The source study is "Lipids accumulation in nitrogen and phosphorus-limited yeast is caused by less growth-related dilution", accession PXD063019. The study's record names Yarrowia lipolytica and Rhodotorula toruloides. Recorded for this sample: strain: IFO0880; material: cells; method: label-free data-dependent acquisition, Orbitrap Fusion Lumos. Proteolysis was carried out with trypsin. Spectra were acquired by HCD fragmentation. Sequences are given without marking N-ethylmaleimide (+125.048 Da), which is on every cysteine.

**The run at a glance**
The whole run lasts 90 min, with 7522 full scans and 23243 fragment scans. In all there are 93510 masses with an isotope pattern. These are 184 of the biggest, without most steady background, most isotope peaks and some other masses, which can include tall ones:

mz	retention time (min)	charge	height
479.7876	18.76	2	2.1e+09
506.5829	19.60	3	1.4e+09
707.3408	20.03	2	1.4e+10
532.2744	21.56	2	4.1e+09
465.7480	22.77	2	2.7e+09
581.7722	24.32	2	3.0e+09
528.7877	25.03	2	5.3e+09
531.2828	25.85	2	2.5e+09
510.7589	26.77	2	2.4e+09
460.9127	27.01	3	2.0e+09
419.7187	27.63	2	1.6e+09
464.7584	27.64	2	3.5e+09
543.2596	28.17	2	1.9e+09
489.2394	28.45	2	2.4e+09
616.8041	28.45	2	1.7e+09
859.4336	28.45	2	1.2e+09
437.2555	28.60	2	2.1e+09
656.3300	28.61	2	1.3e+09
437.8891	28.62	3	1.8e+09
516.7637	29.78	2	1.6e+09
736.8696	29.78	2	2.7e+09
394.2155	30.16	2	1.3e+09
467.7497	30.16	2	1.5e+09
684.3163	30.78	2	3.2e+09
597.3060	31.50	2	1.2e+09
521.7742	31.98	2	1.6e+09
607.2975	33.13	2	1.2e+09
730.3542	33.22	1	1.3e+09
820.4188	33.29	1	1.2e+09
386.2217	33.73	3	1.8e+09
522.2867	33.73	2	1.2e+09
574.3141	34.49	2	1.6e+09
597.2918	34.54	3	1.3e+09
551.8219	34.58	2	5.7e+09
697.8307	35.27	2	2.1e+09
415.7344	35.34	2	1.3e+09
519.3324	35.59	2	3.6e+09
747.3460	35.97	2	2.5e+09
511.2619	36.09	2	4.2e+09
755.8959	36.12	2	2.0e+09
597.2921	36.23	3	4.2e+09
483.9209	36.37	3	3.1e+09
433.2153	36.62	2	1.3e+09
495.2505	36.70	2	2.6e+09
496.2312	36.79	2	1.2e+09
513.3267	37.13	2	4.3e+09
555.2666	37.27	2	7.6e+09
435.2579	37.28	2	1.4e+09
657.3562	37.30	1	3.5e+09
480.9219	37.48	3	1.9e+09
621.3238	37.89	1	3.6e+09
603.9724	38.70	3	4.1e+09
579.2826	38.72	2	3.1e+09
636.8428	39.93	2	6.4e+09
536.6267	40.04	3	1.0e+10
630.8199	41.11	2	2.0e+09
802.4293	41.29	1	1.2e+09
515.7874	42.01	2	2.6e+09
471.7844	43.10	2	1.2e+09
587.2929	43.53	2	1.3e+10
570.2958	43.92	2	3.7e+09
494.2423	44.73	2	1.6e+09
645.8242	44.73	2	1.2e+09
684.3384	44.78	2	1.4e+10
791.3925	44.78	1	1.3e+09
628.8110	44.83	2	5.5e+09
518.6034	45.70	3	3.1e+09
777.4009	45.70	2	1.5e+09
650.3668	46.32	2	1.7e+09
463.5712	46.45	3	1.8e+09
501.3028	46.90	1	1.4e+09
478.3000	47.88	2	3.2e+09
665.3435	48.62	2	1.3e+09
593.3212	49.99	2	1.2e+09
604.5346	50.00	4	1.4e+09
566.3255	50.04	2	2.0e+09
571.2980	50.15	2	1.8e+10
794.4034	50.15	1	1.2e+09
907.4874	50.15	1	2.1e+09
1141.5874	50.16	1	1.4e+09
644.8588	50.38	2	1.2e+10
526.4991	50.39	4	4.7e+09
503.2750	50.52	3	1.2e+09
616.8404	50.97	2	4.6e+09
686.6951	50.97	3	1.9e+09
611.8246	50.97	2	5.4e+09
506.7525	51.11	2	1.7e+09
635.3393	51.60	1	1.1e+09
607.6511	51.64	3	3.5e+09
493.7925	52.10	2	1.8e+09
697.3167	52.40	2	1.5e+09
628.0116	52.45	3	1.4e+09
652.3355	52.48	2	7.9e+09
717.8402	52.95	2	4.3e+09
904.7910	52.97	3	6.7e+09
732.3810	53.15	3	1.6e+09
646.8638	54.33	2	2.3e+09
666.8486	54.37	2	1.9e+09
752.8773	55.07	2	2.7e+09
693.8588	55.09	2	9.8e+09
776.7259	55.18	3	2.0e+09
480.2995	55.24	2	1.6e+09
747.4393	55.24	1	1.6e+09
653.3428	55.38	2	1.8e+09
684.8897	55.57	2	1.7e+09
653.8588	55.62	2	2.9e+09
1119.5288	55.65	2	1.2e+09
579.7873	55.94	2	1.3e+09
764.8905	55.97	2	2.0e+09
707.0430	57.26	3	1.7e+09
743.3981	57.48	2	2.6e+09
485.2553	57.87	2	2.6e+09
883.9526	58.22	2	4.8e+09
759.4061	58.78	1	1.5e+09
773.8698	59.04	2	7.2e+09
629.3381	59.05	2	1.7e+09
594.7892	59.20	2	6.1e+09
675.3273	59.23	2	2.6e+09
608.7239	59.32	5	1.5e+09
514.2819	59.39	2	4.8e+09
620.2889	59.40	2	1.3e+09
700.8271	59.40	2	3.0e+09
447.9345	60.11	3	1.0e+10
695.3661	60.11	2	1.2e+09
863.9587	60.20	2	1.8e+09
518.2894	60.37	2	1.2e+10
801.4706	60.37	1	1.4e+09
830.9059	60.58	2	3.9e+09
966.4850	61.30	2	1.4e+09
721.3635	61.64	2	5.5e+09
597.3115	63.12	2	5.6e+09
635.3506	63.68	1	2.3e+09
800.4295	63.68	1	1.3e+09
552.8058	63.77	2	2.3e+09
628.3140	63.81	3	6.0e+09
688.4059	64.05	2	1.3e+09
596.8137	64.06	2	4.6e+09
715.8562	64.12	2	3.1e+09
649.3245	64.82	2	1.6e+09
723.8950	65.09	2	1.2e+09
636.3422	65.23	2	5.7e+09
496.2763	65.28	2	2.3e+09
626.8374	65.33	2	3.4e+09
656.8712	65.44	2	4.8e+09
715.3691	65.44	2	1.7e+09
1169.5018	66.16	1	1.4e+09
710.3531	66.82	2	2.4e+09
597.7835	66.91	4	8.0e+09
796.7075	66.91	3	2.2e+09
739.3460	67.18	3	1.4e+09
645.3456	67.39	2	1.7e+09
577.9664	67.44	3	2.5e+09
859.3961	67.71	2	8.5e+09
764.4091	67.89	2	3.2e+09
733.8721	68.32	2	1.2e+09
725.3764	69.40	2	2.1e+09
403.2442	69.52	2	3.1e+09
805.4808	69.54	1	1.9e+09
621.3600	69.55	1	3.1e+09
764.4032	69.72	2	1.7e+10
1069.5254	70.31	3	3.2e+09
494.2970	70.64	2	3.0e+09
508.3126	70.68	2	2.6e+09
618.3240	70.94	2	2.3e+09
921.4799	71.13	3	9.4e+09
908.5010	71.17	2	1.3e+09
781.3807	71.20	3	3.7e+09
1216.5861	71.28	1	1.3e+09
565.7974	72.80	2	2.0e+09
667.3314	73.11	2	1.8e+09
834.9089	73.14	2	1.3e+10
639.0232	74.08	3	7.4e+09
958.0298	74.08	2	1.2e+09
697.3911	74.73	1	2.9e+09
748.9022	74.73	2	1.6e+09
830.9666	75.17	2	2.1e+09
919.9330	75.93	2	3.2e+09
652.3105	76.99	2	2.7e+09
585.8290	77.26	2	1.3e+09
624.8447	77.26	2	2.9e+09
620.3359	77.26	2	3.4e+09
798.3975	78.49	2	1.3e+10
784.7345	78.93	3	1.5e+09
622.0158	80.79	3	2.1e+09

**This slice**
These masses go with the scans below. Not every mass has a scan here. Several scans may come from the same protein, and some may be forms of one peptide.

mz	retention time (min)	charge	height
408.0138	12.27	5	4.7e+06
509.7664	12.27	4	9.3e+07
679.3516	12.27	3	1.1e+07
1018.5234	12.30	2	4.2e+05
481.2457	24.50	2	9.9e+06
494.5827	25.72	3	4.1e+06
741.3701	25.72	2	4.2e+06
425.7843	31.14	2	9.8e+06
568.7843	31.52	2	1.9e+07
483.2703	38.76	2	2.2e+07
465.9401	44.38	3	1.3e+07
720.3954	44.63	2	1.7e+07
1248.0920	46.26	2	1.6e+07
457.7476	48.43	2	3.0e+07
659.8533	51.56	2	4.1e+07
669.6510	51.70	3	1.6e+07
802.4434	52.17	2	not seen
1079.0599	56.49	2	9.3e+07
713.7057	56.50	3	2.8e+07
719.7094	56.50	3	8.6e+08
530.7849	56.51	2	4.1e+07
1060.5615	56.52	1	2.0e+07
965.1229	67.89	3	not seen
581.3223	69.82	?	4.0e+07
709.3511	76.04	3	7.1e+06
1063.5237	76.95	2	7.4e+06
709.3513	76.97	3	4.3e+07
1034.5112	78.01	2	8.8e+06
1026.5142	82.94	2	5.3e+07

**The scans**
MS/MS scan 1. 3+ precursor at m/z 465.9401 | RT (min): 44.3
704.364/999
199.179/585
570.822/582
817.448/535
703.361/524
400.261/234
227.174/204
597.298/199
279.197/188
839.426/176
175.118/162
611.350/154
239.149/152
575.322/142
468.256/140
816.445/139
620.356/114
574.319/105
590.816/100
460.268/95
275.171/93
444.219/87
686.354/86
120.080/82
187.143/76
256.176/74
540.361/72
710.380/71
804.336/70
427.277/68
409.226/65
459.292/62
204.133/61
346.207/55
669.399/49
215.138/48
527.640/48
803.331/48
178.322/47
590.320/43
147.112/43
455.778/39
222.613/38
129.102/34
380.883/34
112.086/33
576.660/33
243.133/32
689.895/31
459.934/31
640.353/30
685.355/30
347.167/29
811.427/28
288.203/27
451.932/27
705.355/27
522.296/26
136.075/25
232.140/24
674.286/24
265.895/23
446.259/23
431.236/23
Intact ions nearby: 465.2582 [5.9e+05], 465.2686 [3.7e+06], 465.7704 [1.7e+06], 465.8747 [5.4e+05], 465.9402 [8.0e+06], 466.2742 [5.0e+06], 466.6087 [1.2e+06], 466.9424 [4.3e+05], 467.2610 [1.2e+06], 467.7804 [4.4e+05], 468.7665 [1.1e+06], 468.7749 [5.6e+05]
Peptide call: VRPDELELIRR (confidence 0.99)
Source protein: Elongator complex protein 3 (AAT19DRAFT_15189, A0A2T0A6H5)
Peak assignments: imm R-NH3 at 112.086, b2-NH3++ at 120.080, y1+ at 175.118, b2-NH3+ at 239.149, b2+ at 256.176, y4++ at 279.197, y9+++ at 380.883, y6++ at 400.261, y3-NH3+ at 427.277, y7-H2O++ at 455.778, prec-H2O+++ at 459.934, prec-NH3+++ at 460.268, b4+ at 468.256, y8++ at 522.296, y4-NH3+ at 540.361, y9++ at 570.822, b5+ at 597.298, b10++ at 611.350, y10-NH3++ at 640.353, y5-NH3+ at 669.399, b6+ at 710.380, a7+ at 811.427, b7+ at 839.426

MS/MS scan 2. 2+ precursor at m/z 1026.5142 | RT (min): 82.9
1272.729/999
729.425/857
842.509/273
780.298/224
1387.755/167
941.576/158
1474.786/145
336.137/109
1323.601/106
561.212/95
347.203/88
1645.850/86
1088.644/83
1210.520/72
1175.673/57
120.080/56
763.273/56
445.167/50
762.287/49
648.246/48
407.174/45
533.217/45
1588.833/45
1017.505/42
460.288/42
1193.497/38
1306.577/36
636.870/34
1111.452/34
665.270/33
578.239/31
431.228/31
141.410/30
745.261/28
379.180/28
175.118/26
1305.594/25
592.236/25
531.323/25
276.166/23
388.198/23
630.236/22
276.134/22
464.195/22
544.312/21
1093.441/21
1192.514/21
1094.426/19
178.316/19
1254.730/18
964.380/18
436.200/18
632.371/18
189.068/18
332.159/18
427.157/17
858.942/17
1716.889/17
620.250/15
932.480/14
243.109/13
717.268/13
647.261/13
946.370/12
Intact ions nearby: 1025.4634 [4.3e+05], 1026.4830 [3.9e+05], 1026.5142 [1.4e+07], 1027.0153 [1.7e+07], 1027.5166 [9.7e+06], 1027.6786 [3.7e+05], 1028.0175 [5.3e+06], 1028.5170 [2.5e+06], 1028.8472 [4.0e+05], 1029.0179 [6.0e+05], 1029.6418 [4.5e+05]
Peptide call: MGFAGNSDPSFVIPTAIATR (confidence 0.99)
Source protein: Actin binding protein (AAT19DRAFT_15764, A0A2T0A4S3)
Peak assignments: imm F at 120.080, y1+ at 175.118, b2+ at 189.068, internal AGN at 243.109, internal GFA at 276.134, y2+ at 276.166, internal PSF at 332.159, b3+ at 336.137, y3+ at 347.203, a4+ at 379.180, b4+ at 407.174, internal PSFV at 431.228, a5+ at 436.200, y4+ at 460.288, b5+ at 464.195, y5+ at 531.323, internal PSFVI at 544.312, b6-NH3+ at 561.212, b6+ at 578.239, y6+ at 632.371, y12++ at 636.870, b7-H2O+ at 647.261, b7-NH3+ at 648.246, b7+ at 665.270, y7+ at 729.425, b8-H2O+ at 762.287, b8-NH3+ at 763.273, b8+ at 780.298, y8+ at 842.509, y17++ at 858.942, y18++ at 932.480, y9+ at 941.576, b10-H2O+ at 946.370, b10+ at 964.380, prec-H2O++ at 1017.505, y10+ at 1088.644, b11-H2O+ at 1093.441, b11-NH3+ at 1094.426, b11+ at 1111.452, y11+ at 1175.673, b12-H2O+ at 1192.514, b12-NH3+ at 1193.497, b12+ at 1210.520, y12+ at 1272.729, b13-H2O+ at 1305.594, b13-NH3+ at 1306.577, b13+ at 1323.601, y13+ at 1387.755, y14+ at 1474.786, y15+ at 1588.833, y16+ at 1645.850, y17+ at 1716.889

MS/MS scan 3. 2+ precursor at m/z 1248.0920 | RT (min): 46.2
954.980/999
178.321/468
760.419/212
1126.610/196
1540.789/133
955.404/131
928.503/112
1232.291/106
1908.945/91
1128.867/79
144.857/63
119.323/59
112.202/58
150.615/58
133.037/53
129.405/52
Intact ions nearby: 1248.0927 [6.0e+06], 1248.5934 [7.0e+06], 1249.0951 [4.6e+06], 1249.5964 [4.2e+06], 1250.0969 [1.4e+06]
Peptide call: LDNEDPPSSPSETPTPAPGLASTSK (confidence 0.60)
Source protein: Pseudouridine synthase (AAT19DRAFT_14436, A0A2T0ABM9), if the peptide is right
Peak assignments: y8+ at 760.419, y10+ at 928.503, y20++ at 954.980, b9+ at 955.404, y12+ at 1126.610, y16+ at 1540.789, y20+ at 1908.945

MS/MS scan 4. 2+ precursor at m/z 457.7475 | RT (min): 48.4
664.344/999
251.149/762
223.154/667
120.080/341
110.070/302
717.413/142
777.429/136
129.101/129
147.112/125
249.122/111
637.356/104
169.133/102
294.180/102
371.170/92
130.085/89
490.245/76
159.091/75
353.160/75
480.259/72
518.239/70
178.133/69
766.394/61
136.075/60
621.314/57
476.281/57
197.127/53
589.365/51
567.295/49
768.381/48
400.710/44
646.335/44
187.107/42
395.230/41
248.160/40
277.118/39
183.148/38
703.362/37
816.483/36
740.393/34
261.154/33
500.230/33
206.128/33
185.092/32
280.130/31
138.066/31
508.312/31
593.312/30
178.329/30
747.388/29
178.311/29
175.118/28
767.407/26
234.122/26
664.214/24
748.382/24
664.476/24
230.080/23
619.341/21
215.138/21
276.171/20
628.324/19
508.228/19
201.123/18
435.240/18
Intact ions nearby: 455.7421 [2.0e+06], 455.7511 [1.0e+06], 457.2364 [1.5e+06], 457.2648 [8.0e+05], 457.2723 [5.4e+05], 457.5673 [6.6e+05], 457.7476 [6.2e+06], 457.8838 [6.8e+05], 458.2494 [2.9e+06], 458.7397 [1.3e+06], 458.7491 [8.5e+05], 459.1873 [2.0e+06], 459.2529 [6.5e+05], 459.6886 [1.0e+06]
Peptide call: HLPSWFK (confidence 0.99)
Source protein: MYND-type domain-containing protein (AAT19DRAFT_15194, A0A2T0A6J8)
Peak assignments: imm H at 110.070, imm F at 120.080, y1-H2O+ at 129.101, y1-NH3+ at 130.085, y1+ at 147.112, imm W at 159.091, internal PS at 185.092, a2+ at 223.154, b2+ at 251.149, y2-H2O+ at 276.171, y2+ at 294.180, internal PSW-H2O at 353.160, internal PSW at 371.170, b4+ at 435.240, y3+ at 480.259, internal PSWF at 518.239, y4+ at 567.295, b5+ at 621.314, y5-H2O+ at 646.335, y5+ at 664.344, b6+ at 768.381, y6+ at 777.429

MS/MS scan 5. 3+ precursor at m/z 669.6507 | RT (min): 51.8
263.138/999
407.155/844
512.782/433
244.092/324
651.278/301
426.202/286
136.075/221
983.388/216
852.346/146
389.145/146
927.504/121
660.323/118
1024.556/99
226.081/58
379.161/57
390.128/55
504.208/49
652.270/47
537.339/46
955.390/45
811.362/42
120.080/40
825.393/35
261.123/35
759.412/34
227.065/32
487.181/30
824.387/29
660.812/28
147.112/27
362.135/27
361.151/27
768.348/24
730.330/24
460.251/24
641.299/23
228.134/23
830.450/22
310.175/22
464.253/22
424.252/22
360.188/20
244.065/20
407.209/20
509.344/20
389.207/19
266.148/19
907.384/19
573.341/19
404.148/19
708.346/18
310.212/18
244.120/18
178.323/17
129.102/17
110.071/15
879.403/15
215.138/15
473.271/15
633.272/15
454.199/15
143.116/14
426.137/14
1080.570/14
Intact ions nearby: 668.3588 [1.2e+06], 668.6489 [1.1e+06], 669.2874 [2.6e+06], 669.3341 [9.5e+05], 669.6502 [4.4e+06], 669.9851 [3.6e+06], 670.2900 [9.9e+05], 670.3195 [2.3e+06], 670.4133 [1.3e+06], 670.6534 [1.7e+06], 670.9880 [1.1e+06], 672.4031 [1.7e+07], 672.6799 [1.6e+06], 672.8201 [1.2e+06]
Peptide call: TDHPEASGGMPPAWLANQK (confidence 0.99)
Source protein: BY PROTMAP: gi|647399240|emb|CDR43805.1| RHTO0S08e06018g1_1 [Rhodosporidium toruloides] (FGENESH: predicted gene_5.502, A0A0K3CIN7)
Peak assignments: imm H at 110.071, y1-H2O+ at 129.102, y1+ at 147.112, internal PPA at 266.148, y4+ at 460.251, y8++ at 464.253, y9++ at 512.782, y5+ at 573.341, b6+ at 651.278, y6+ at 759.412, y7+ at 830.450, b9+ at 852.346, y8+ at 927.504, a10+ at 955.390, b10+ at 983.388, y9+ at 1024.556

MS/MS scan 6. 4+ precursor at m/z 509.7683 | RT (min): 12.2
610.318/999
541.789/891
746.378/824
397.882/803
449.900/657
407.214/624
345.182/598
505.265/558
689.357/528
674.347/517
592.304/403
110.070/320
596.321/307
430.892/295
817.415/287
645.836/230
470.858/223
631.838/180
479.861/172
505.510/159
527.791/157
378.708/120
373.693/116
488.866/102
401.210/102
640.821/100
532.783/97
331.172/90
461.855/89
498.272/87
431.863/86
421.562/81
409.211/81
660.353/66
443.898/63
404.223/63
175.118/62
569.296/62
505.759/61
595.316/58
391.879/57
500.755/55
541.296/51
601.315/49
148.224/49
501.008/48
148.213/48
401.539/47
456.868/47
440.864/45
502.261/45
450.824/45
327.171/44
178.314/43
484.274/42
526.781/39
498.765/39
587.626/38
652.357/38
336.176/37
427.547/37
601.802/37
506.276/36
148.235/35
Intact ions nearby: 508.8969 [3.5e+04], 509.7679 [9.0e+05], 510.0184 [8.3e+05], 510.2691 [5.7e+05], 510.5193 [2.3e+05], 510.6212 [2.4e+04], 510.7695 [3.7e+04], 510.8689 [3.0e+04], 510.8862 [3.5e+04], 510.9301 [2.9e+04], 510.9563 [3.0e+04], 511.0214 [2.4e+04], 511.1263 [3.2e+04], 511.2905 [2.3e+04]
Peptide call: SSRPTARPAASHAGPSTQTR (confidence 0.90)
Source protein: RHTO0S13e01882g1_1 (RHTO0S_13e01882g, A0A061BA26)
Peak assignments: imm H at 110.070, y1+ at 175.118, b3+ at 331.172, y6-H2O++ at 336.176, y6++ at 345.182, y7++ at 373.693, b7++ at 378.708, y3+ at 404.223, b12+++ at 407.214, y8++ at 409.211, y13+++ at 427.547, b13+++ at 430.892, b14+++ at 449.900, b10++ at 498.272, prec-NH3++++ at 505.510, prec-NH3++++ iso1 at 505.759, b11-H2O++ at 532.783, b11++ at 541.789, y17+++ at 569.296, b18+++ at 587.626, y5+ at 592.304, b12-H2O++ at 601.315, b12-NH3++ at 601.802, b12++ at 610.318, y13++ at 640.821, b13++ at 645.836, b14++ at 674.347, y6+ at 689.357, y7+ at 746.378, y8+ at 817.415

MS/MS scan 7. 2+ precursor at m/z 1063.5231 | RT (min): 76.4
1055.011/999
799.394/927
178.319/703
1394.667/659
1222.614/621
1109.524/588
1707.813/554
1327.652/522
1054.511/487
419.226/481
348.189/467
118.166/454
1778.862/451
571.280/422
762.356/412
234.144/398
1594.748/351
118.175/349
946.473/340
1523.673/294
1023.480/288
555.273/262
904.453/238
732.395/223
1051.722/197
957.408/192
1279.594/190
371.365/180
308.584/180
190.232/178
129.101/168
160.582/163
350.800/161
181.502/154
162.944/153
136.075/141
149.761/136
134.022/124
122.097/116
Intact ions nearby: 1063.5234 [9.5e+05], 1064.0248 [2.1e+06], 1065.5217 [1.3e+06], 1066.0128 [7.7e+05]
Peptide call: RGIEDLDFYIGDEALANSK (confidence 0.99)
Source protein: Actin binding protein (AAT19DRAFT_15764, A0A2T0A4S3)
Peak assignments: y1-H2O+ at 129.101, imm Y at 136.075, y2+ at 234.144, y3+ at 348.189, y4+ at 419.226, b9++ at 555.273, b5+ at 571.280, y7+ at 732.395, b13++ at 762.356, b7+ at 799.394, y9+ at 904.453, b8+ at 946.473, prec-H2O++ at 1054.511, prec-NH3++ at 1055.011, b9+ at 1109.524, b10+ at 1222.614, y12+ at 1327.652, b12+ at 1394.667, b13+ at 1523.673, b14+ at 1594.748, b15+ at 1707.813, b16+ at 1778.862

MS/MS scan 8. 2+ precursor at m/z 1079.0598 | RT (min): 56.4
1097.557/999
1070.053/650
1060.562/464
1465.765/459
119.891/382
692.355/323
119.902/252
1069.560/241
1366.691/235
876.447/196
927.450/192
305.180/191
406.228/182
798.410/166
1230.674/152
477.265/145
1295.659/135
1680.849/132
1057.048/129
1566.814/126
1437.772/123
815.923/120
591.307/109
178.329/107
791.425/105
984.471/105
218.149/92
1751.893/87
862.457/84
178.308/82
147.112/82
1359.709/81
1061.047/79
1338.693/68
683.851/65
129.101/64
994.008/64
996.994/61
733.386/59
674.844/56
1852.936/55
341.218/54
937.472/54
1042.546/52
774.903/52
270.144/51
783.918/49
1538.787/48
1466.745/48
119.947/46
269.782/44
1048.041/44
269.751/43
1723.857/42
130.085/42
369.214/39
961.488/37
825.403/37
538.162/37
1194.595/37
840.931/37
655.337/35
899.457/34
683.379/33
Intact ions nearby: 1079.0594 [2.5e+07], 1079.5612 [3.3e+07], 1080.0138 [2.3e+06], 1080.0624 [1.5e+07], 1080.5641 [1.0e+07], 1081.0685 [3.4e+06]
Peptide call: GLLNERDEGLPTAVTNATSAK (confidence 0.99)
Source protein: TPT-domain-containing protein (AAT19DRAFT_16430, A0A2T0A3G7)
Peak assignments: y1-H2O+ at 129.101, y1-NH3+ at 130.085, y1+ at 147.112, y2+ at 218.149, internal PTA at 270.144, y3+ at 305.180, internal LLN at 341.218, internal GLPT at 369.214, y4+ at 406.228, y5+ at 477.265, y6+ at 591.307, b13-H2O++ at 674.844, b6+ at 683.379, b13++ at 683.851, y7+ at 692.355, b14++ at 733.386, b15-H2O++ at 774.903, b15++ at 783.918, y8+ at 791.425, b7+ at 798.410, y16++ at 815.923, b16++ at 840.931, y9+ at 862.457, b17++ at 876.447, a8+ at 899.457, b8+ at 927.450, y18++ at 937.472, b19-H2O++ at 961.488, b9+ at 984.471, y19++ at 994.008, b20-H2O++ at 996.994, y11-H2O+ at 1042.546, y11+ at 1060.562, a10+ at 1069.560, prec-H2O++ at 1070.053, b10+ at 1097.557, b11+ at 1194.595, y13+ at 1230.674, b12+ at 1295.659, a13+ at 1338.693, y14+ at 1359.709, b13+ at 1366.691, a14+ at 1437.772, b14+ at 1465.765, b15+ at 1566.814, b16+ at 1680.849, b17+ at 1751.893, b18+ at 1852.936

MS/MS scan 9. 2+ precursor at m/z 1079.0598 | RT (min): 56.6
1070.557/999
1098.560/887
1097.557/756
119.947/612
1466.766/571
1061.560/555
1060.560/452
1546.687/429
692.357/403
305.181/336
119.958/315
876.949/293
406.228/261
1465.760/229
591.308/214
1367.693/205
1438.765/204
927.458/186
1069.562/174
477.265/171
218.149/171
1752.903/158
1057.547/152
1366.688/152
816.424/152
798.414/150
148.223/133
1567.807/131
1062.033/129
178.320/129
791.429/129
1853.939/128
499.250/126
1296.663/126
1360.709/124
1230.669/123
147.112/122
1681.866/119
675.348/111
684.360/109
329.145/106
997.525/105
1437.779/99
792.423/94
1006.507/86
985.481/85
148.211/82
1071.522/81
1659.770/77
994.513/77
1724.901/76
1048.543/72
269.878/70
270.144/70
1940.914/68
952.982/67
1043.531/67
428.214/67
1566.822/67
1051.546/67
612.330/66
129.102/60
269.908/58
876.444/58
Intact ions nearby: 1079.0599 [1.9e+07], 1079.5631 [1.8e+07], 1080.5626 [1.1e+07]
Same precursor as scan 8 and at about the same time. Recurring here: scan 8's y3+, y4+, y5+, y6+, y7+, y8+, y11+ and y13+.
Peptide call: GLLNERDEGLPTAVTNATSAK (confidence 0.99)
Source protein: TPT-domain-containing protein (AAT19DRAFT_16430, A0A2T0A3G7)
Peak assignments: y1-H2O+ at 129.102, y1+ at 147.112, y2+ at 218.149, internal PTA at 270.144, y3+ at 305.181, y4+ at 406.228, y5+ at 477.265, y6+ at 591.308, b13-NH3++ at 675.348, y7+ at 692.357, y8+ at 791.429, b7+ at 798.414, b17++ at 876.444, b8+ at 927.458, y19-NH3++ at 985.481, y11-NH3+ at 1043.531, y11+ at 1060.560, y11+ iso1 at 1061.560, a10+ at 1069.562, prec-NH3++ at 1070.557, b10+ at 1097.557, b10+ iso1 at 1098.560, y13+ at 1230.669, b13+ at 1366.688, b13+ iso1 at 1367.693, b14+ at 1465.760, b15+ at 1566.822
Probably co-isolated: NVDVALPSATQNELDEEDAK (2+, m/z 1079.51): b3+ at 329.145, b4+ at 428.214, b5+ at 499.250, b6+ at 612.330, y14+ at 1546.687, y15+ at 1659.770

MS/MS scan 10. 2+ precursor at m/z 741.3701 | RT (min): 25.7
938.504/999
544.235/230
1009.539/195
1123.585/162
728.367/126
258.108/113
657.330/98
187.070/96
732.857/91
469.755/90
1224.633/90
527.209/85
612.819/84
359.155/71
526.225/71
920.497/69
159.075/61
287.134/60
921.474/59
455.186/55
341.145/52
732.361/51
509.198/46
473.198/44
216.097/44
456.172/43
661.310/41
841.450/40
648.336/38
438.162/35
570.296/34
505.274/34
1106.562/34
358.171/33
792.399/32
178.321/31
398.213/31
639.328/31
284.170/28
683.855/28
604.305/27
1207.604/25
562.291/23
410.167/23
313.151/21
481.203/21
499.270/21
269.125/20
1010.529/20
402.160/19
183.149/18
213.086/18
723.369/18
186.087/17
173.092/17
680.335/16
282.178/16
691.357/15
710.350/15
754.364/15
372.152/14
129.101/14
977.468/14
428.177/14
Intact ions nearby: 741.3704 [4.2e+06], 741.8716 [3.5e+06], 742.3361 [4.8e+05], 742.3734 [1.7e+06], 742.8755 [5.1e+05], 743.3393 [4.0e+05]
Peptide call: DAATNAPIASATNHK (confidence 0.99)
Source protein: BY PROTMAP: gi|342319417|gb|EGU11366.1| tRNA guanine-N7-methyltransferase subunit TRM82 [Rhodotorula glutinis ATCC 204091] (FGENESH: predicted gene_8.461, A0A0K3CJP8)
Peak assignments: y1-H2O+ at 129.101, a2+ at 159.075, internal AT at 173.092, internal NA at 186.087, b2+ at 187.070, internal TN at 216.097, b3+ at 258.108, internal ATN-H2O at 269.125, internal API at 282.178, y2+ at 284.170, internal ATN at 287.134, b4-H2O+ at 341.145, internal AATN at 358.171, b4+ at 359.155, y3+ at 398.213, b5-H2O+ at 455.186, b5-NH3+ at 456.172, y9++ at 469.755, b5+ at 473.198, y10++ at 505.274, b6-H2O+ at 526.225, b6-NH3+ at 527.209, b6+ at 544.235, y11++ at 562.291, y5+ at 570.296, y12-NH3++ at 604.305, y12++ at 612.819, y13++ at 648.336, y6+ at 657.330, y14++ at 683.855, y7-H2O+ at 710.350, y7+ at 728.367, prec-H2O++ at 732.361, prec-NH3++ at 732.857, b8+ at 754.364, y8+ at 841.450, y9-H2O+ at 920.497, y9-NH3+ at 921.474, y9+ at 938.504, y10+ at 1009.539, y11-NH3+ at 1106.562, y11+ at 1123.585, y12-NH3+ at 1207.604, y12+ at 1224.633

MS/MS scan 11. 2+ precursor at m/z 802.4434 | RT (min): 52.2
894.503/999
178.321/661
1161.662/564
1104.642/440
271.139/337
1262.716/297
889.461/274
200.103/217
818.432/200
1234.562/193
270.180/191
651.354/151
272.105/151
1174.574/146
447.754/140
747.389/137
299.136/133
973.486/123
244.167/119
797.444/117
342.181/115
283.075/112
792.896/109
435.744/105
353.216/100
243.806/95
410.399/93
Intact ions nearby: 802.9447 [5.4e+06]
Peptide call: AQAATGPLPPSLANAPK (confidence 0.99)
Source protein: Pseudouridine synthase (AAT19DRAFT_14436, A0A2T0ABM9)
Peak assignments: b2+ at 200.103, y2+ at 244.167, b3+ at 271.139, b4+ at 342.181, y9++ at 447.754, y8+ at 797.444, y9+ at 894.503, y11+ at 1104.642, y12+ at 1161.662, y13+ at 1262.716

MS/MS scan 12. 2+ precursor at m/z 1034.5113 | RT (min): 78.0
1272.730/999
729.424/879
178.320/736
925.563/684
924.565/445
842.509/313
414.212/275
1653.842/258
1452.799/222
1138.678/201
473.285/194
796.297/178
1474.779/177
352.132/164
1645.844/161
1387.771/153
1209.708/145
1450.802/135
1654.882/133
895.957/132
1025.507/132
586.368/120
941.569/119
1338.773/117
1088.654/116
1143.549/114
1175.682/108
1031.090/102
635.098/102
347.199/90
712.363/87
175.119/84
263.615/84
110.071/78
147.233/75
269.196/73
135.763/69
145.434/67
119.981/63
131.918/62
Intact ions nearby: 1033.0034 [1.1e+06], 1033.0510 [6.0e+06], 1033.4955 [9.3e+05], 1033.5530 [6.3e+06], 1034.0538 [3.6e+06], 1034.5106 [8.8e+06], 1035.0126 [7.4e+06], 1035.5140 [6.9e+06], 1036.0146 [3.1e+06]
Compared with scan 2, this peptide measures about 15.99 Da heavier. Shared peaks include that scan's y8+, y9+, y10+, y11+, y12+, y13+, y14+ and y16+. Shifted by that mass: that scan's b3+ to 352.132, b8+ to 796.297.
Peptide call: M(+15.99)GFAGNSDPSFVIPTAIATR (confidence 0.99)
Source protein: Actin binding protein (AAT19DRAFT_15764, A0A2T0A4S3)
Peak assignments: y1+ at 175.119, y3+ at 347.199, b3+ at 352.132, y7+ at 729.424, b8+ at 796.297, y8+ at 842.509, y9-NH3+ at 924.565, y9+ at 941.569, prec-H2O++ at 1025.507, y10+ at 1088.654, y11+ at 1175.682, y12+ at 1272.730, y13+ at 1387.771, y14+ at 1474.779, y16+ at 1645.844

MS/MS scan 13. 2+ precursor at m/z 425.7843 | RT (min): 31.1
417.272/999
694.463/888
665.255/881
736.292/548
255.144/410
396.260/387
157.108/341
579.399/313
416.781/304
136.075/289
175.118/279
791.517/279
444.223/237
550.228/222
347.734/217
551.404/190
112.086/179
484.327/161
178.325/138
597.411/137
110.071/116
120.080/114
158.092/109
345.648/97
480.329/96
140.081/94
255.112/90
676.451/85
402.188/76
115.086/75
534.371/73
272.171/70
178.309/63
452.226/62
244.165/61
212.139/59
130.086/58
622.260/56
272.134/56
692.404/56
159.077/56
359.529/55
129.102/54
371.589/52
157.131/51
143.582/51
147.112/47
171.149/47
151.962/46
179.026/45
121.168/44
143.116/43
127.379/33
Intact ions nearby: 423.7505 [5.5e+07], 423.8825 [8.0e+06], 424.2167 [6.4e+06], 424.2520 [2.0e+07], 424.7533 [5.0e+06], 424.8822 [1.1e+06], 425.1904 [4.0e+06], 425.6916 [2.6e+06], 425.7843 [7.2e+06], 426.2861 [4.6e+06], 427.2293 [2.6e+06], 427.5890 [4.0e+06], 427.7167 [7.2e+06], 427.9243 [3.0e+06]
Peptide call: RPLLVPR (confidence 0.99)
Source protein: Glycosyltransferase family 4 protein (FGENESH: predicted gene_1.557, A0A0K3CC14)
Peak assignments: imm R-NH3 at 112.086, y1-H2O+ at 157.108, y1-NH3+ at 158.092, y1+ at 175.118, y2-NH3+ at 255.144, y2+ at 272.171, y6++ at 347.734, prec-H2O++ at 416.781, prec-NH3++ at 417.272, b4+ at 480.329, y4+ at 484.327, a5+ at 551.404, b5+ at 579.399, y5+ at 597.411, b6+ at 676.451, y6+ at 694.463

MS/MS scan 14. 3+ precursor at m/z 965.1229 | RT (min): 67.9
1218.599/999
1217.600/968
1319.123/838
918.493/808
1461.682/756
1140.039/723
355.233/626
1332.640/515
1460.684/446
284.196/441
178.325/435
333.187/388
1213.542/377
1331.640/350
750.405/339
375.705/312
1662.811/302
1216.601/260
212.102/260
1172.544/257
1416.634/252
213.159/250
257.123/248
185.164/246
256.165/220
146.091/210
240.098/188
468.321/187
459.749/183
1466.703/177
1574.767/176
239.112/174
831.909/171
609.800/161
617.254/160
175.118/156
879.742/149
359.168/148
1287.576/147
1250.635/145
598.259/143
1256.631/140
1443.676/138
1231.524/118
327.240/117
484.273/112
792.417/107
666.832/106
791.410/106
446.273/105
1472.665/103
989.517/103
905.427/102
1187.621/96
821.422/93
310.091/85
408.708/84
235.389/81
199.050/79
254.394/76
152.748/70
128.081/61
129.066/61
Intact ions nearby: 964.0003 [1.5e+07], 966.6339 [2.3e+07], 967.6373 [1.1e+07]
Peptide call: QQPNFPDDAAFPVSESSSAPAPPHFPR (confidence 0.90)
Source protein: BY PROTMAP: gi|472585139|gb|EMS22705.1| Rgp1 family protein [Rhodosporidium toruloides NP11] gi|647400096|emb|CDR45202.1| RHTO0S10e06722g1_1 [Rhodosporidium toruloides] (FGENESH: predicted gene_6.125, A0A0K3CFK7)
Peak assignments: y1+ at 175.118, b2-H2O+ at 239.112, b2-NH3+ at 240.098, b2+ at 257.123, internal PNF at 359.168, y6++ at 375.705, y8++ at 459.749, b5-NH3+ at 598.259, internal PDDAAF at 617.254, y6+ at 750.405, y16++ at 831.909, y25+++ at 879.742, y8+ at 918.493, y9+ at 989.517, y22++ at 1140.039, b11-H2O+ at 1213.542, b11+ at 1231.524, y12+ at 1250.635, y25++ at 1319.123, y14+ at 1466.703, y16+ at 1662.811

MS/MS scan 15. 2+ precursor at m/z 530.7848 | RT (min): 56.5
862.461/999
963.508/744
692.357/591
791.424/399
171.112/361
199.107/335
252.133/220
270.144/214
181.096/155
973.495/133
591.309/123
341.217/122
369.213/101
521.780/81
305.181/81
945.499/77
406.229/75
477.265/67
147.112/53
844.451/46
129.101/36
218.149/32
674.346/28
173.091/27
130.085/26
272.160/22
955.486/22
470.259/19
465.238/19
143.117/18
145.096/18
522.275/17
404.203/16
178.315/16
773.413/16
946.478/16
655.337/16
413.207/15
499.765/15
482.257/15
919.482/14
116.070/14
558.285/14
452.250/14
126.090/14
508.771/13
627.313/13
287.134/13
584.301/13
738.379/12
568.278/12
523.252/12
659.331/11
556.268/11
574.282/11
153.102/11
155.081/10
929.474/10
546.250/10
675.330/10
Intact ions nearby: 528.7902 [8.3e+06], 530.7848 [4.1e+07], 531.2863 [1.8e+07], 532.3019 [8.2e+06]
Compared with scan 8, this peptide measures about 1096.55 Da lighter. The two peak together, so the shorter may have broken off the longer in the ion source. Shared peaks include scan 8's y2+, y3+, y4+, y5+, y6+, y7+, y8+ and y9+. Shifted by that mass: scan 8's b12+ to 199.107 (b2+ here), b13+ to 270.144 (b3+ here), b14+ to 369.213 (b4+ here), b15+ to 470.259 (b5+ here), b16+ to 584.301 (b6+ here).
Peptide call: PTAVTNATSAK (confidence 0.99)
Source protein: TPT-domain-containing protein (AAT19DRAFT_16430, A0A2T0A3G7)
Peak assignments: y1-H2O+ at 129.101, y1-NH3+ at 130.085, internal TA-CO at 145.096, y1+ at 147.112, internal TA-H2O at 155.081, a2+ at 171.112, internal TA at 173.091, b2-H2O+ at 181.096, b2+ at 199.107, y2+ at 218.149, b3-H2O+ at 252.133, b3+ at 270.144, internal TAV at 272.160, internal TNA at 287.134, y3+ at 305.181, a4+ at 341.217, b4+ at 369.213, y4+ at 406.229, b5-H2O+ at 452.250, b5+ at 470.259, y5+ at 477.265, y10++ at 482.257, prec-H2O++ at 521.780, prec-NH3++ at 522.275, y6-NH3+ at 574.282, b6+ at 584.301, y6+ at 591.309, b7+ at 655.337, y7-H2O+ at 674.346, y7-NH3+ at 675.330, y7+ at 692.357, b8-H2O+ at 738.379, y8-H2O+ at 773.413, y8+ at 791.424, y9-H2O+ at 844.451, y9+ at 862.461, y10-H2O+ at 945.499, y10-NH3+ at 946.478, y10+ at 963.508

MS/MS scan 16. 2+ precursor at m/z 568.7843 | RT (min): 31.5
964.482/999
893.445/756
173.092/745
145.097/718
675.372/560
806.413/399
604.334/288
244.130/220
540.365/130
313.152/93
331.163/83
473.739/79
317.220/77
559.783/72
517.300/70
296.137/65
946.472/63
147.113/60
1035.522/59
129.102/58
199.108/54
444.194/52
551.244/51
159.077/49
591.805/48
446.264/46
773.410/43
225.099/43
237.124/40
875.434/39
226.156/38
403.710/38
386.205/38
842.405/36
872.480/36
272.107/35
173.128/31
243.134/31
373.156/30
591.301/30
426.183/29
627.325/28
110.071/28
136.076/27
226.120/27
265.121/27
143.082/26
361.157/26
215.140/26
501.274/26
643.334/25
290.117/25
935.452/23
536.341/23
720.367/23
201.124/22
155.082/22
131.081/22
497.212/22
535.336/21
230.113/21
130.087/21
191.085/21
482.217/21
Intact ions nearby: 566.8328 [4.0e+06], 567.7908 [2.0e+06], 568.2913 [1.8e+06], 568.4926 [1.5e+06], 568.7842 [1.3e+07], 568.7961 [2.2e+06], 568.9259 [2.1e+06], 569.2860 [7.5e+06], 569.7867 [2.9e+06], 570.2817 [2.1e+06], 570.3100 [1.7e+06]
Peptide call: TAASMASAEGIK (confidence 0.99)
Source protein: TPT-domain-containing protein (AAT19DRAFT_16430, A0A2T0A3G7)
Peak assignments: y1-H2O+ at 129.102, y1-NH3+ at 130.087, internal AS-CO at 131.081, internal AA at 143.082, a2+ at 145.097, y1+ at 147.113, b2-H2O+ at 155.082, internal AS at 159.077, b2+ at 173.092, b3-H2O+ at 226.120, internal AAS at 230.113, b3+ at 244.130, internal ASM-H2O at 272.107, internal ASM at 290.117, b4-H2O+ at 313.152, y3+ at 317.220, b4+ at 331.163, internal AASM at 361.157, y8++ at 403.710, b5-H2O+ at 444.194, y4+ at 446.264, y10-H2O++ at 473.739, y5+ at 517.300, prec-H2O++ at 559.783, y6+ at 604.334, y7+ at 675.372, y8+ at 806.413, y9-H2O+ at 875.434, y9+ at 893.445, y10-H2O+ at 946.472, y10+ at 964.482, y11+ at 1035.522

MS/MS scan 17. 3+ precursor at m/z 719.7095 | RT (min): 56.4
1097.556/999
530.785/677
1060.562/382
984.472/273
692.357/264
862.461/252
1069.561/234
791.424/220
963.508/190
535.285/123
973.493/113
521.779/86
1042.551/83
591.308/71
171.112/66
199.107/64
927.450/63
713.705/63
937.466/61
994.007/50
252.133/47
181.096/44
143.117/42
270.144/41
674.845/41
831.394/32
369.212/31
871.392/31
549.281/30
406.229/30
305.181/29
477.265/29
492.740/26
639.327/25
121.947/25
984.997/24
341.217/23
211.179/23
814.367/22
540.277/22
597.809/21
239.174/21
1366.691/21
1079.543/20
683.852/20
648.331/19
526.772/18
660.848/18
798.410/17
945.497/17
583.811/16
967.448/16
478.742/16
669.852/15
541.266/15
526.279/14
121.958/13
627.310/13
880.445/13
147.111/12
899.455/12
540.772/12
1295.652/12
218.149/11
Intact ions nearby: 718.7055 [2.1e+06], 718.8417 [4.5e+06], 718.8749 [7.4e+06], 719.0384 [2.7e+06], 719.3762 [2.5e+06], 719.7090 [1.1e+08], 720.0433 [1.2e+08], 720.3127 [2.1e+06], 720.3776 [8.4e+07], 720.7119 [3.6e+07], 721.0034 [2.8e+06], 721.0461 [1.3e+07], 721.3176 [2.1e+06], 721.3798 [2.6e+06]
Same neutral mass as scan 8, at another charge and at about the same time. Recurring here: that scan's y5+, y6+, y7+, y8+, y9+, y11+, y18++ and y19++.
Peptide call: GLLNERDEGLPTAVTNATSAK (confidence 0.99)
Source protein: TPT-domain-containing protein (AAT19DRAFT_16430, A0A2T0A3G7)
Peak assignments: a2+ at 143.117, y1+ at 147.111, b2+ at 171.112, internal PT-H2O at 181.096, internal PT at 199.107, y2+ at 218.149, internal PTA-H2O at 252.133, internal PTA at 270.144, y3+ at 305.181, internal LLN at 341.217, internal GLPT at 369.212, y4+ at 406.229, y5+ at 477.265, b9++ at 492.740, y11-H2O++ at 521.779, y11++ at 530.785, b10-H2O++ at 540.277, b10-NH3++ at 540.772, b10++ at 549.281, y6+ at 591.308, b11++ at 597.809, b12-H2O++ at 639.327, b12++ at 648.331, b13-H2O++ at 674.845, b13++ at 683.852, y7+ at 692.357, prec-H2O+++ at 713.705, y8+ at 791.424, b7+ at 798.410, y9+ at 862.461, y17++ at 880.445, a8+ at 899.455, b8+ at 927.450, y18++ at 937.466, y10-H2O+ at 945.497, y10+ at 963.508, b9-NH3+ at 967.448, b9+ at 984.472, y19-H2O++ at 984.997, y19++ at 994.007, y11-H2O+ at 1042.551, y11+ at 1060.562, a10+ at 1069.561, b10-H2O+ at 1079.543, b10+ at 1097.556, b12+ at 1295.652, b13+ at 1366.691

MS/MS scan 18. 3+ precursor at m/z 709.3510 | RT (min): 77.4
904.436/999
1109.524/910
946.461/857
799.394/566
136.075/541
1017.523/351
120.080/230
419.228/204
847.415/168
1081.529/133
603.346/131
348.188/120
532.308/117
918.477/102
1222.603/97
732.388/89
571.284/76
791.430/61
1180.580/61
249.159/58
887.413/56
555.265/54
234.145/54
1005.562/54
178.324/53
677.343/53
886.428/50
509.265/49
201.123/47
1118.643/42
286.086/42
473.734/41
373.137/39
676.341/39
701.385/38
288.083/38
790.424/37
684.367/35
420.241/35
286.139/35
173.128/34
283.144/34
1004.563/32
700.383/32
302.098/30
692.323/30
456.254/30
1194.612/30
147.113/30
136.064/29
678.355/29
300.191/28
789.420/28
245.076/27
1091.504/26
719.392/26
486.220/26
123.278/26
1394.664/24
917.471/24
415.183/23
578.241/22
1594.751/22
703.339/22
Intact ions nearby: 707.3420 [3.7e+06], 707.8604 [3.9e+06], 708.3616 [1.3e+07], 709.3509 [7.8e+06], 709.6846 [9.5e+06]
Same neutral mass as scan 7, at another charge. Shared peaks include scan 7's b10+, b12+, b14+, y2+, y3+, y4+, y7+ and y9+.
Peptide call: RGIEDLDFYIGDEALANSK (confidence 0.99)
Source protein: Actin binding protein (AAT19DRAFT_15764, A0A2T0A4S3)
Peak assignments: imm F at 120.080, imm Y at 136.075, y1+ at 147.113, y2+ at 234.145, internal ED at 245.076, internal IGD at 286.139, internal GDE at 302.098, y3+ at 348.188, internal GDEA at 373.137, internal GIED at 415.183, y4+ at 419.228, b4+ at 456.254, b8++ at 473.734, y10++ at 509.265, y5+ at 532.308, b9++ at 555.265, b5+ at 571.284, y6+ at 603.346, b6+ at 684.367, y7+ at 732.388, b7+ at 799.394, y8+ at 847.415, y9-H2O+ at 886.428, y9-NH3+ at 887.413, y9+ at 904.436, b8+ at 946.461, y10+ at 1017.523, a9+ at 1081.529, b9+ at 1109.524, y11+ at 1180.580, a10+ at 1194.612, b10+ at 1222.603, b12+ at 1394.664, b14+ at 1594.751

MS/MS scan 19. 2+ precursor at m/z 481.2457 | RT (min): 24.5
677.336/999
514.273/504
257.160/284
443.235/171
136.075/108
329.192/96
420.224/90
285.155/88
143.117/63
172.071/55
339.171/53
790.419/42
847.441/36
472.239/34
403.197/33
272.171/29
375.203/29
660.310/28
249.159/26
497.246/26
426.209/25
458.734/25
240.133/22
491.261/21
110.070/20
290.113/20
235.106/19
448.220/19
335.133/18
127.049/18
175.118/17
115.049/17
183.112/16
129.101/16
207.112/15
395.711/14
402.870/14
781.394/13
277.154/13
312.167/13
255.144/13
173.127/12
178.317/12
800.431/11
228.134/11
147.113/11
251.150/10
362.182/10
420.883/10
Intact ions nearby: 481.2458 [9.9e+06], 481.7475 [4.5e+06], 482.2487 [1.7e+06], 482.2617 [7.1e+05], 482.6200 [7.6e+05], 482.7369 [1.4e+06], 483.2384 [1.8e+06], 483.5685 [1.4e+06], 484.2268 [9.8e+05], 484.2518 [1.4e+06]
Peptide call: GGGLYANGPR (confidence 0.99)
Source protein: BY PROTMAP: gi|472585139|gb|EMS22705.1| Rgp1 family protein [Rhodosporidium toruloides NP11] gi|647400096|emb|CDR45202.1| RHTO0S10e06722g1_1 [Rhodosporidium toruloides] (FGENESH: predicted gene_6.125, A0A0K3CFK7)
Peak assignments: b2+ at 115.049, imm Y at 136.075, b3+ at 172.071, y1+ at 175.118, internal YA-CO at 207.112, internal GGL at 228.134, internal YA at 235.106, internal LY-CO at 249.159, y2-NH3+ at 255.144, a4+ at 257.160, y2+ at 272.171, internal LY at 277.154, b4+ at 285.155, y3-NH3+ at 312.167, y3+ at 329.192, y6++ at 339.171, y7++ at 395.711, a5+ at 420.224, y4-NH3+ at 426.209, y4+ at 443.235, b5+ at 448.220, prec-H2O++ at 472.239, y5-NH3+ at 497.246, y5+ at 514.273, y6-NH3+ at 660.310, y6+ at 677.336, y7+ at 790.419, y8+ at 847.441

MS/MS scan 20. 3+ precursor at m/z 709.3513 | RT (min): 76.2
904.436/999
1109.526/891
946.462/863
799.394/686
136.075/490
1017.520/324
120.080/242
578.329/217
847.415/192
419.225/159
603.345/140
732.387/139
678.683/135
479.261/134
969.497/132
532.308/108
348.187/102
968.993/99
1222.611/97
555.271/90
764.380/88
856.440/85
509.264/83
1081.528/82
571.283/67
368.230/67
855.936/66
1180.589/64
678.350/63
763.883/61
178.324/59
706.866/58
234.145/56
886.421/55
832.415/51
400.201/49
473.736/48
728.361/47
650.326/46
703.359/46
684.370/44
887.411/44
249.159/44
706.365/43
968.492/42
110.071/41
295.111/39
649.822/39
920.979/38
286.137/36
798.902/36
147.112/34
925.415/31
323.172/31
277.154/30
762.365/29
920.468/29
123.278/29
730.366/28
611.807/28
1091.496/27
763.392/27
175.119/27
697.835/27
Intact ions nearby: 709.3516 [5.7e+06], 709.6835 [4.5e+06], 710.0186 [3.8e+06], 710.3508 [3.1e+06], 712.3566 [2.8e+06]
Same neutral mass as scan 7, in a different charge state and at about the same time. The peaks in common include scan 7's b9+, b9++, b10+, y2+, y3+, y4+, y7+ and y9+.
Peptide call: RGIEDLDFYIGDEALANSK (confidence 0.99)
Source protein: Actin binding protein (AAT19DRAFT_15764, A0A2T0A4S3)
Peak assignments: imm F at 120.080, imm Y at 136.075, y1+ at 147.112, y2+ at 234.145, internal YI-CO at 249.159, internal YI at 277.154, internal IGD at 286.137, y3+ at 348.187, b7++ at 400.201, y4+ at 419.225, b8++ at 473.736, y10++ at 509.264, y5+ at 532.308, b9++ at 555.271, b5+ at 571.283, y6+ at 603.345, b10++ at 611.807, b6+ at 684.370, b12++ at 697.835, y7+ at 732.387, b7+ at 799.394, y8+ at 847.415, y9-H2O+ at 886.421, y9-NH3+ at 887.411, y9+ at 904.436, b8+ at 946.462, y10+ at 1017.520, a9+ at 1081.528, b9+ at 1109.526, y11+ at 1180.589, b10+ at 1222.611

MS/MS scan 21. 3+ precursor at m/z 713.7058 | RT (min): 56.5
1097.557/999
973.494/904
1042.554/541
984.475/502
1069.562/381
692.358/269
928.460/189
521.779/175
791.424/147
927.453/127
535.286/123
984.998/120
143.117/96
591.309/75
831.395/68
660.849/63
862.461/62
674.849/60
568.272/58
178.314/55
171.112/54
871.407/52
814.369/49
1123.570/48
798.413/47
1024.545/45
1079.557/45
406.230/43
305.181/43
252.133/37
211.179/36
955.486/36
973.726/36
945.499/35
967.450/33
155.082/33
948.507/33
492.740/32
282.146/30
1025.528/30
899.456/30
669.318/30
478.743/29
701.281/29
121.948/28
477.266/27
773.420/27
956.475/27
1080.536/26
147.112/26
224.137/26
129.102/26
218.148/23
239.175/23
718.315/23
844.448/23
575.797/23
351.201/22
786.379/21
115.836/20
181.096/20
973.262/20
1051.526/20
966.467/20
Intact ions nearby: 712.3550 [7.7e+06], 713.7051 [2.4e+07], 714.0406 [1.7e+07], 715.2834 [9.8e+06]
Compared with scan 8, the neutral mass is about 18.01 Da lighter. Shared peaks include scan 8's y2+, y3+, y4+, y5+, y6+, y7+, y8+ and y9+. Moved by the same mass, divided by the ion's charge: that scan's b13++ to 674.849, y11+ to 1042.554, y18++ to 928.460, y19++ to 984.998.
Peptide call: GLLNERDEGLPT(-18.01)AVTNATSAK (confidence 0.90)
Source protein: TPT-domain-containing protein (AAT19DRAFT_16430, A0A2T0A3G7)
Peak assignments: y1-H2O+ at 129.102, a2+ at 143.117, y1+ at 147.112, internal T(-18.01)A at 155.082, b2+ at 171.112, internal PT(-18.01) at 181.096, y2+ at 218.148, internal PT(-18.01)A at 252.133, y3+ at 305.181, internal GLPT(-18.01) at 351.201, y4+ at 406.230, y5+ at 477.266, b9++ at 492.740, y11++ at 521.779, y6+ at 591.309, b13++ at 674.849, y7+ at 692.358, y8-H2O+ at 773.420, y8+ at 791.424, b7+ at 798.413, y9-H2O+ at 844.448, y9+ at 862.461, a8+ at 899.456, b8+ at 927.453, y18++ at 928.460, y10+ at 945.499, a9+ at 956.475, b9-H2O+ at 966.467, b9-NH3+ at 967.450, b9+ at 984.475, y19++ at 984.998, y11-H2O+ at 1024.545, y11-NH3+ at 1025.528, y11+ at 1042.554, a10+ at 1069.562, b10-H2O+ at 1079.557, b10-NH3+ at 1080.536, b10+ at 1097.557

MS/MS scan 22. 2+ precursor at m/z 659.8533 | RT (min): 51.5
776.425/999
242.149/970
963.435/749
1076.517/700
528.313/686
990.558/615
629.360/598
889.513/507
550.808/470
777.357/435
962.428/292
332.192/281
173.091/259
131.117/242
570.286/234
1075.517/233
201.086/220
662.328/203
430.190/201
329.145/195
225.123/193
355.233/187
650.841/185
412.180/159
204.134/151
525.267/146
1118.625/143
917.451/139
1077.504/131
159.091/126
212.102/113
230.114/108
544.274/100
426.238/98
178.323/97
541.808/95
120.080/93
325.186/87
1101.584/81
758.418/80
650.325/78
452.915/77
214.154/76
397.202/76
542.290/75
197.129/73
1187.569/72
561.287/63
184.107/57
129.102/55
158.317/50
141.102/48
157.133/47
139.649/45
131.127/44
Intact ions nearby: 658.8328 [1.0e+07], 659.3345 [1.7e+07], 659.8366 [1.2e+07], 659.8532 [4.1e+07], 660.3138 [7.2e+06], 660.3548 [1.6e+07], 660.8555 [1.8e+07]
Peptide call: AEQTLFTPVGAGK (confidence 0.99)
Source protein: Pseudouridine synthase (AAT19DRAFT_14436, A0A2T0ABM9)
Peak assignments: imm F at 120.080, y1-H2O+ at 129.102, a2+ at 173.091, internal PV at 197.129, b2+ at 201.086, y2+ at 204.134, internal QT-H2O at 212.102, internal QT at 230.114, internal PVGA at 325.186, b3+ at 329.145, y4+ at 332.192, b4-H2O+ at 412.180, b4+ at 430.190, b5-H2O+ at 525.267, y6+ at 528.313, y11-H2O++ at 550.808, y7+ at 629.360, prec-H2O++ at 650.841, y8-H2O+ at 758.418, y8+ at 776.425, y9+ at 889.513, y10+ at 990.558, y11-NH3+ at 1101.584, y11+ at 1118.625

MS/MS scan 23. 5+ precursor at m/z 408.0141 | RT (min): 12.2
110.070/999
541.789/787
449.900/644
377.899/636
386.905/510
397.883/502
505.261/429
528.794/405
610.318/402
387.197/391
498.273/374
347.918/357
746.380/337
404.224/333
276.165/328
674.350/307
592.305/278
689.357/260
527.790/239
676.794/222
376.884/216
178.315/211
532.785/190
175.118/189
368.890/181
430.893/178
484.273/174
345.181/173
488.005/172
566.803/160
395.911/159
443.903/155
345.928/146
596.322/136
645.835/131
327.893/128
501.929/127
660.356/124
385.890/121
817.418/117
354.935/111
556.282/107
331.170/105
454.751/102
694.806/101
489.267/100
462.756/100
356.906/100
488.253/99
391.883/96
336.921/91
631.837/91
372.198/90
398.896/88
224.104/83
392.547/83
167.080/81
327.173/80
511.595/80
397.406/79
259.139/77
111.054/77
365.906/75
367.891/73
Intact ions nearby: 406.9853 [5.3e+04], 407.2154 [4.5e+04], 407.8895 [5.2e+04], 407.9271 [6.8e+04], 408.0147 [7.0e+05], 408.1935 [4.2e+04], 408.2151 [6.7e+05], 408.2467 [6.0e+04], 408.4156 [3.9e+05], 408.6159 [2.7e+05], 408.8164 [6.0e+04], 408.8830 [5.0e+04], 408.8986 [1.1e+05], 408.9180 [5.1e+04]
The same neutral mass as scan 6, at another charge and at about the same time. Recurring here: scan 6's b14+++, y1+, y3+, y5+, y6+, y6++, y7+ and y8+.
Peptide call: SSRPTARPAASHAGPSTQTR (confidence 0.99)
Source protein: RHTO0S13e01882g1_1 (RHTO0S_13e01882g, A0A061BA26)
Peak assignments: imm H at 110.070, y1+ at 175.118, y2-NH3+ at 259.139, y2+ at 276.165, b3+ at 331.170, y6++ at 345.181, y3-NH3+ at 387.197, y3+ at 404.224, b13+++ at 430.893, b14+++ at 449.900, b9++ at 462.756, b10-H2O++ at 489.267, b10++ at 498.273, b11-H2O++ at 532.785, b11++ at 541.789, y5+ at 592.305, b12++ at 610.318, b13++ at 645.835, b14++ at 674.350, y6+ at 689.357, y7+ at 746.380, y8+ at 817.418

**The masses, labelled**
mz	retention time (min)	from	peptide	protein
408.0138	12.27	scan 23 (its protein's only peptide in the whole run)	SSRPTARPAASHAGPSTQTR	RHTO0S13e01882g1_1 (A0A061BA26) (rests on one peptide)
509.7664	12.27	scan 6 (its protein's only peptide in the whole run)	SSRPTARPAASHAGPSTQTR	RHTO0S13e01882g1_1 (A0A061BA26) (rests on one peptide)
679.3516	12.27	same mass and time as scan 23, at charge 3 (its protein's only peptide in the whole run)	SSRPTARPAASHAGPSTQTR	RHTO0S13e01882g1_1 (A0A061BA26) (rests on one peptide)
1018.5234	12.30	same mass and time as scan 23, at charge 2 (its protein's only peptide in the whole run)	SSRPTARPAASHAGPSTQTR	RHTO0S13e01882g1_1 (A0A061BA26) (rests on one peptide)
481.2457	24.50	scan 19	GGGLYANGPR	BY PROTMAP: gi|472585139|gb|EMS22705.1| Rgp1 family protein [Rhodosporidium toruloides NP11] gi|647400096|emb|CDR45202.1| RHTO0S10e06722g1_1 [Rhodosporidium toruloides] (A0A0K3CFK7)
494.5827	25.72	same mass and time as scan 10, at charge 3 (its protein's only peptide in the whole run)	DAATNAPIASATNHK	BY PROTMAP: gi|342319417|gb|EGU11366.1| tRNA guanine-N7-methyltransferase subunit TRM82 [Rhodotorula glutinis ATCC 204091] (A0A0K3CJP8) (rests on one peptide)
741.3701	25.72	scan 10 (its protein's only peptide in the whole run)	DAATNAPIASATNHK	BY PROTMAP: gi|342319417|gb|EGU11366.1| tRNA guanine-N7-methyltransferase subunit TRM82 [Rhodotorula glutinis ATCC 204091] (A0A0K3CJP8) (rests on one peptide)
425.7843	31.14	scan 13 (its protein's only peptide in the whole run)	RPLLVPR	Glycosyltransferase family 4 protein (A0A0K3CC14) (rests on one peptide)
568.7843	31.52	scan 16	TAASMASAEGIK	TPT-domain-containing protein (A0A2T0A3G7)
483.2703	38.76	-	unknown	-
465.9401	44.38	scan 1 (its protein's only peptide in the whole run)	VRPDELELIRR	Elongator complex protein 3 (A0A2T0A6H5) (rests on one peptide)
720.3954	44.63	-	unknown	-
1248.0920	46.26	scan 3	LDNEDPPSSPSETPTPAPGLASTSK (uncertain)	Pseudouridine synthase (A0A2T0ABM9), if the peptide is right
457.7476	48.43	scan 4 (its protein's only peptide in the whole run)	HLPSWFK	MYND-type domain-containing protein (A0A2T0A6J8) (rests on one peptide)
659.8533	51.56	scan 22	AEQTLFTPVGAGK	Pseudouridine synthase (A0A2T0ABM9)
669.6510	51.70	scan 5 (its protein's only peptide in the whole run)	TDHPEASGGMPPAWLANQK	BY PROTMAP: gi|647399240|emb|CDR43805.1| RHTO0S08e06018g1_1 [Rhodosporidium toruloides] (A0A0K3CIN7) (rests on one peptide)
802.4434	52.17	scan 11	AQAATGPLPPSLANAPK	Pseudouridine synthase (A0A2T0ABM9)
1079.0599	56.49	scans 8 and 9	GLLNERDEGLPTAVTNATSAK	TPT-domain-containing protein (A0A2T0A3G7)
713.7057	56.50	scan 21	GLLNERDEGLPT(-18.01)AVTNATSAK	TPT-domain-containing protein (A0A2T0A3G7)
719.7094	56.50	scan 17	GLLNERDEGLPTAVTNATSAK	TPT-domain-containing protein (A0A2T0A3G7)
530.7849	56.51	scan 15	PTAVTNATSAK	TPT-domain-containing protein (A0A2T0A3G7)
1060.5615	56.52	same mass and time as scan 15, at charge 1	PTAVTNATSAK	TPT-domain-containing protein (A0A2T0A3G7)
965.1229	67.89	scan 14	QQPNFPDDAAFPVSESSSAPAPPHFPR	BY PROTMAP: gi|472585139|gb|EMS22705.1| Rgp1 family protein [Rhodosporidium toruloides NP11] gi|647400096|emb|CDR45202.1| RHTO0S10e06722g1_1 [Rhodosporidium toruloides] (A0A0K3CFK7)
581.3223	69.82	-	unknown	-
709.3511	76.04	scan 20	RGIEDLDFYIGDEALANSK	Actin binding protein (A0A2T0A4S3)
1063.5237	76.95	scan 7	RGIEDLDFYIGDEALANSK	Actin binding protein (A0A2T0A4S3)
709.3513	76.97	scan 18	RGIEDLDFYIGDEALANSK	Actin binding protein (A0A2T0A4S3)
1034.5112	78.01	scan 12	M(+15.99)GFAGNSDPSFVIPTAIATR	Actin binding protein (A0A2T0A4S3)
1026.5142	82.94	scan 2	MGFAGNSDPSFVIPTAIATR	Actin binding protein (A0A2T0A4S3)

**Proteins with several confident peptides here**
- Scans 2, 7, 12, 18 and 20: 2 peptides of Actin binding protein (AAT19DRAFT_15764, A0A2T0A4S3). These scans cover residues 18-37 and 67-85 of its 435 residues.
- Scans 8, 9, 15, 16, 17 and 21: 3 peptides of TPT-domain-containing protein (AAT19DRAFT_16430, A0A2T0A3G7). These scans cover residues 24-56 of its 340 residues.
- Scans 11 and 22: 2 peptides of Pseudouridine synthase (AAT19DRAFT_14436, A0A2T0ABM9). These scans cover residues 68-84 and 562-574 of its 670 residues. Scan 3 may belong here too.
- Scans 14 and 19: 2 peptides of BY PROTMAP: gi|472585139|gb|EMS22705.1| Rgp1 family protein [Rhodosporidium toruloides NP11] gi|647400096|emb|CDR45202.1| RHTO0S10e06722g1_1 [Rhodosporidium toruloides] (FGENESH: predicted gene_6.125, A0A0K3CFK7). These scans cover residues 195-204 and 324-350 of its 1107 residues.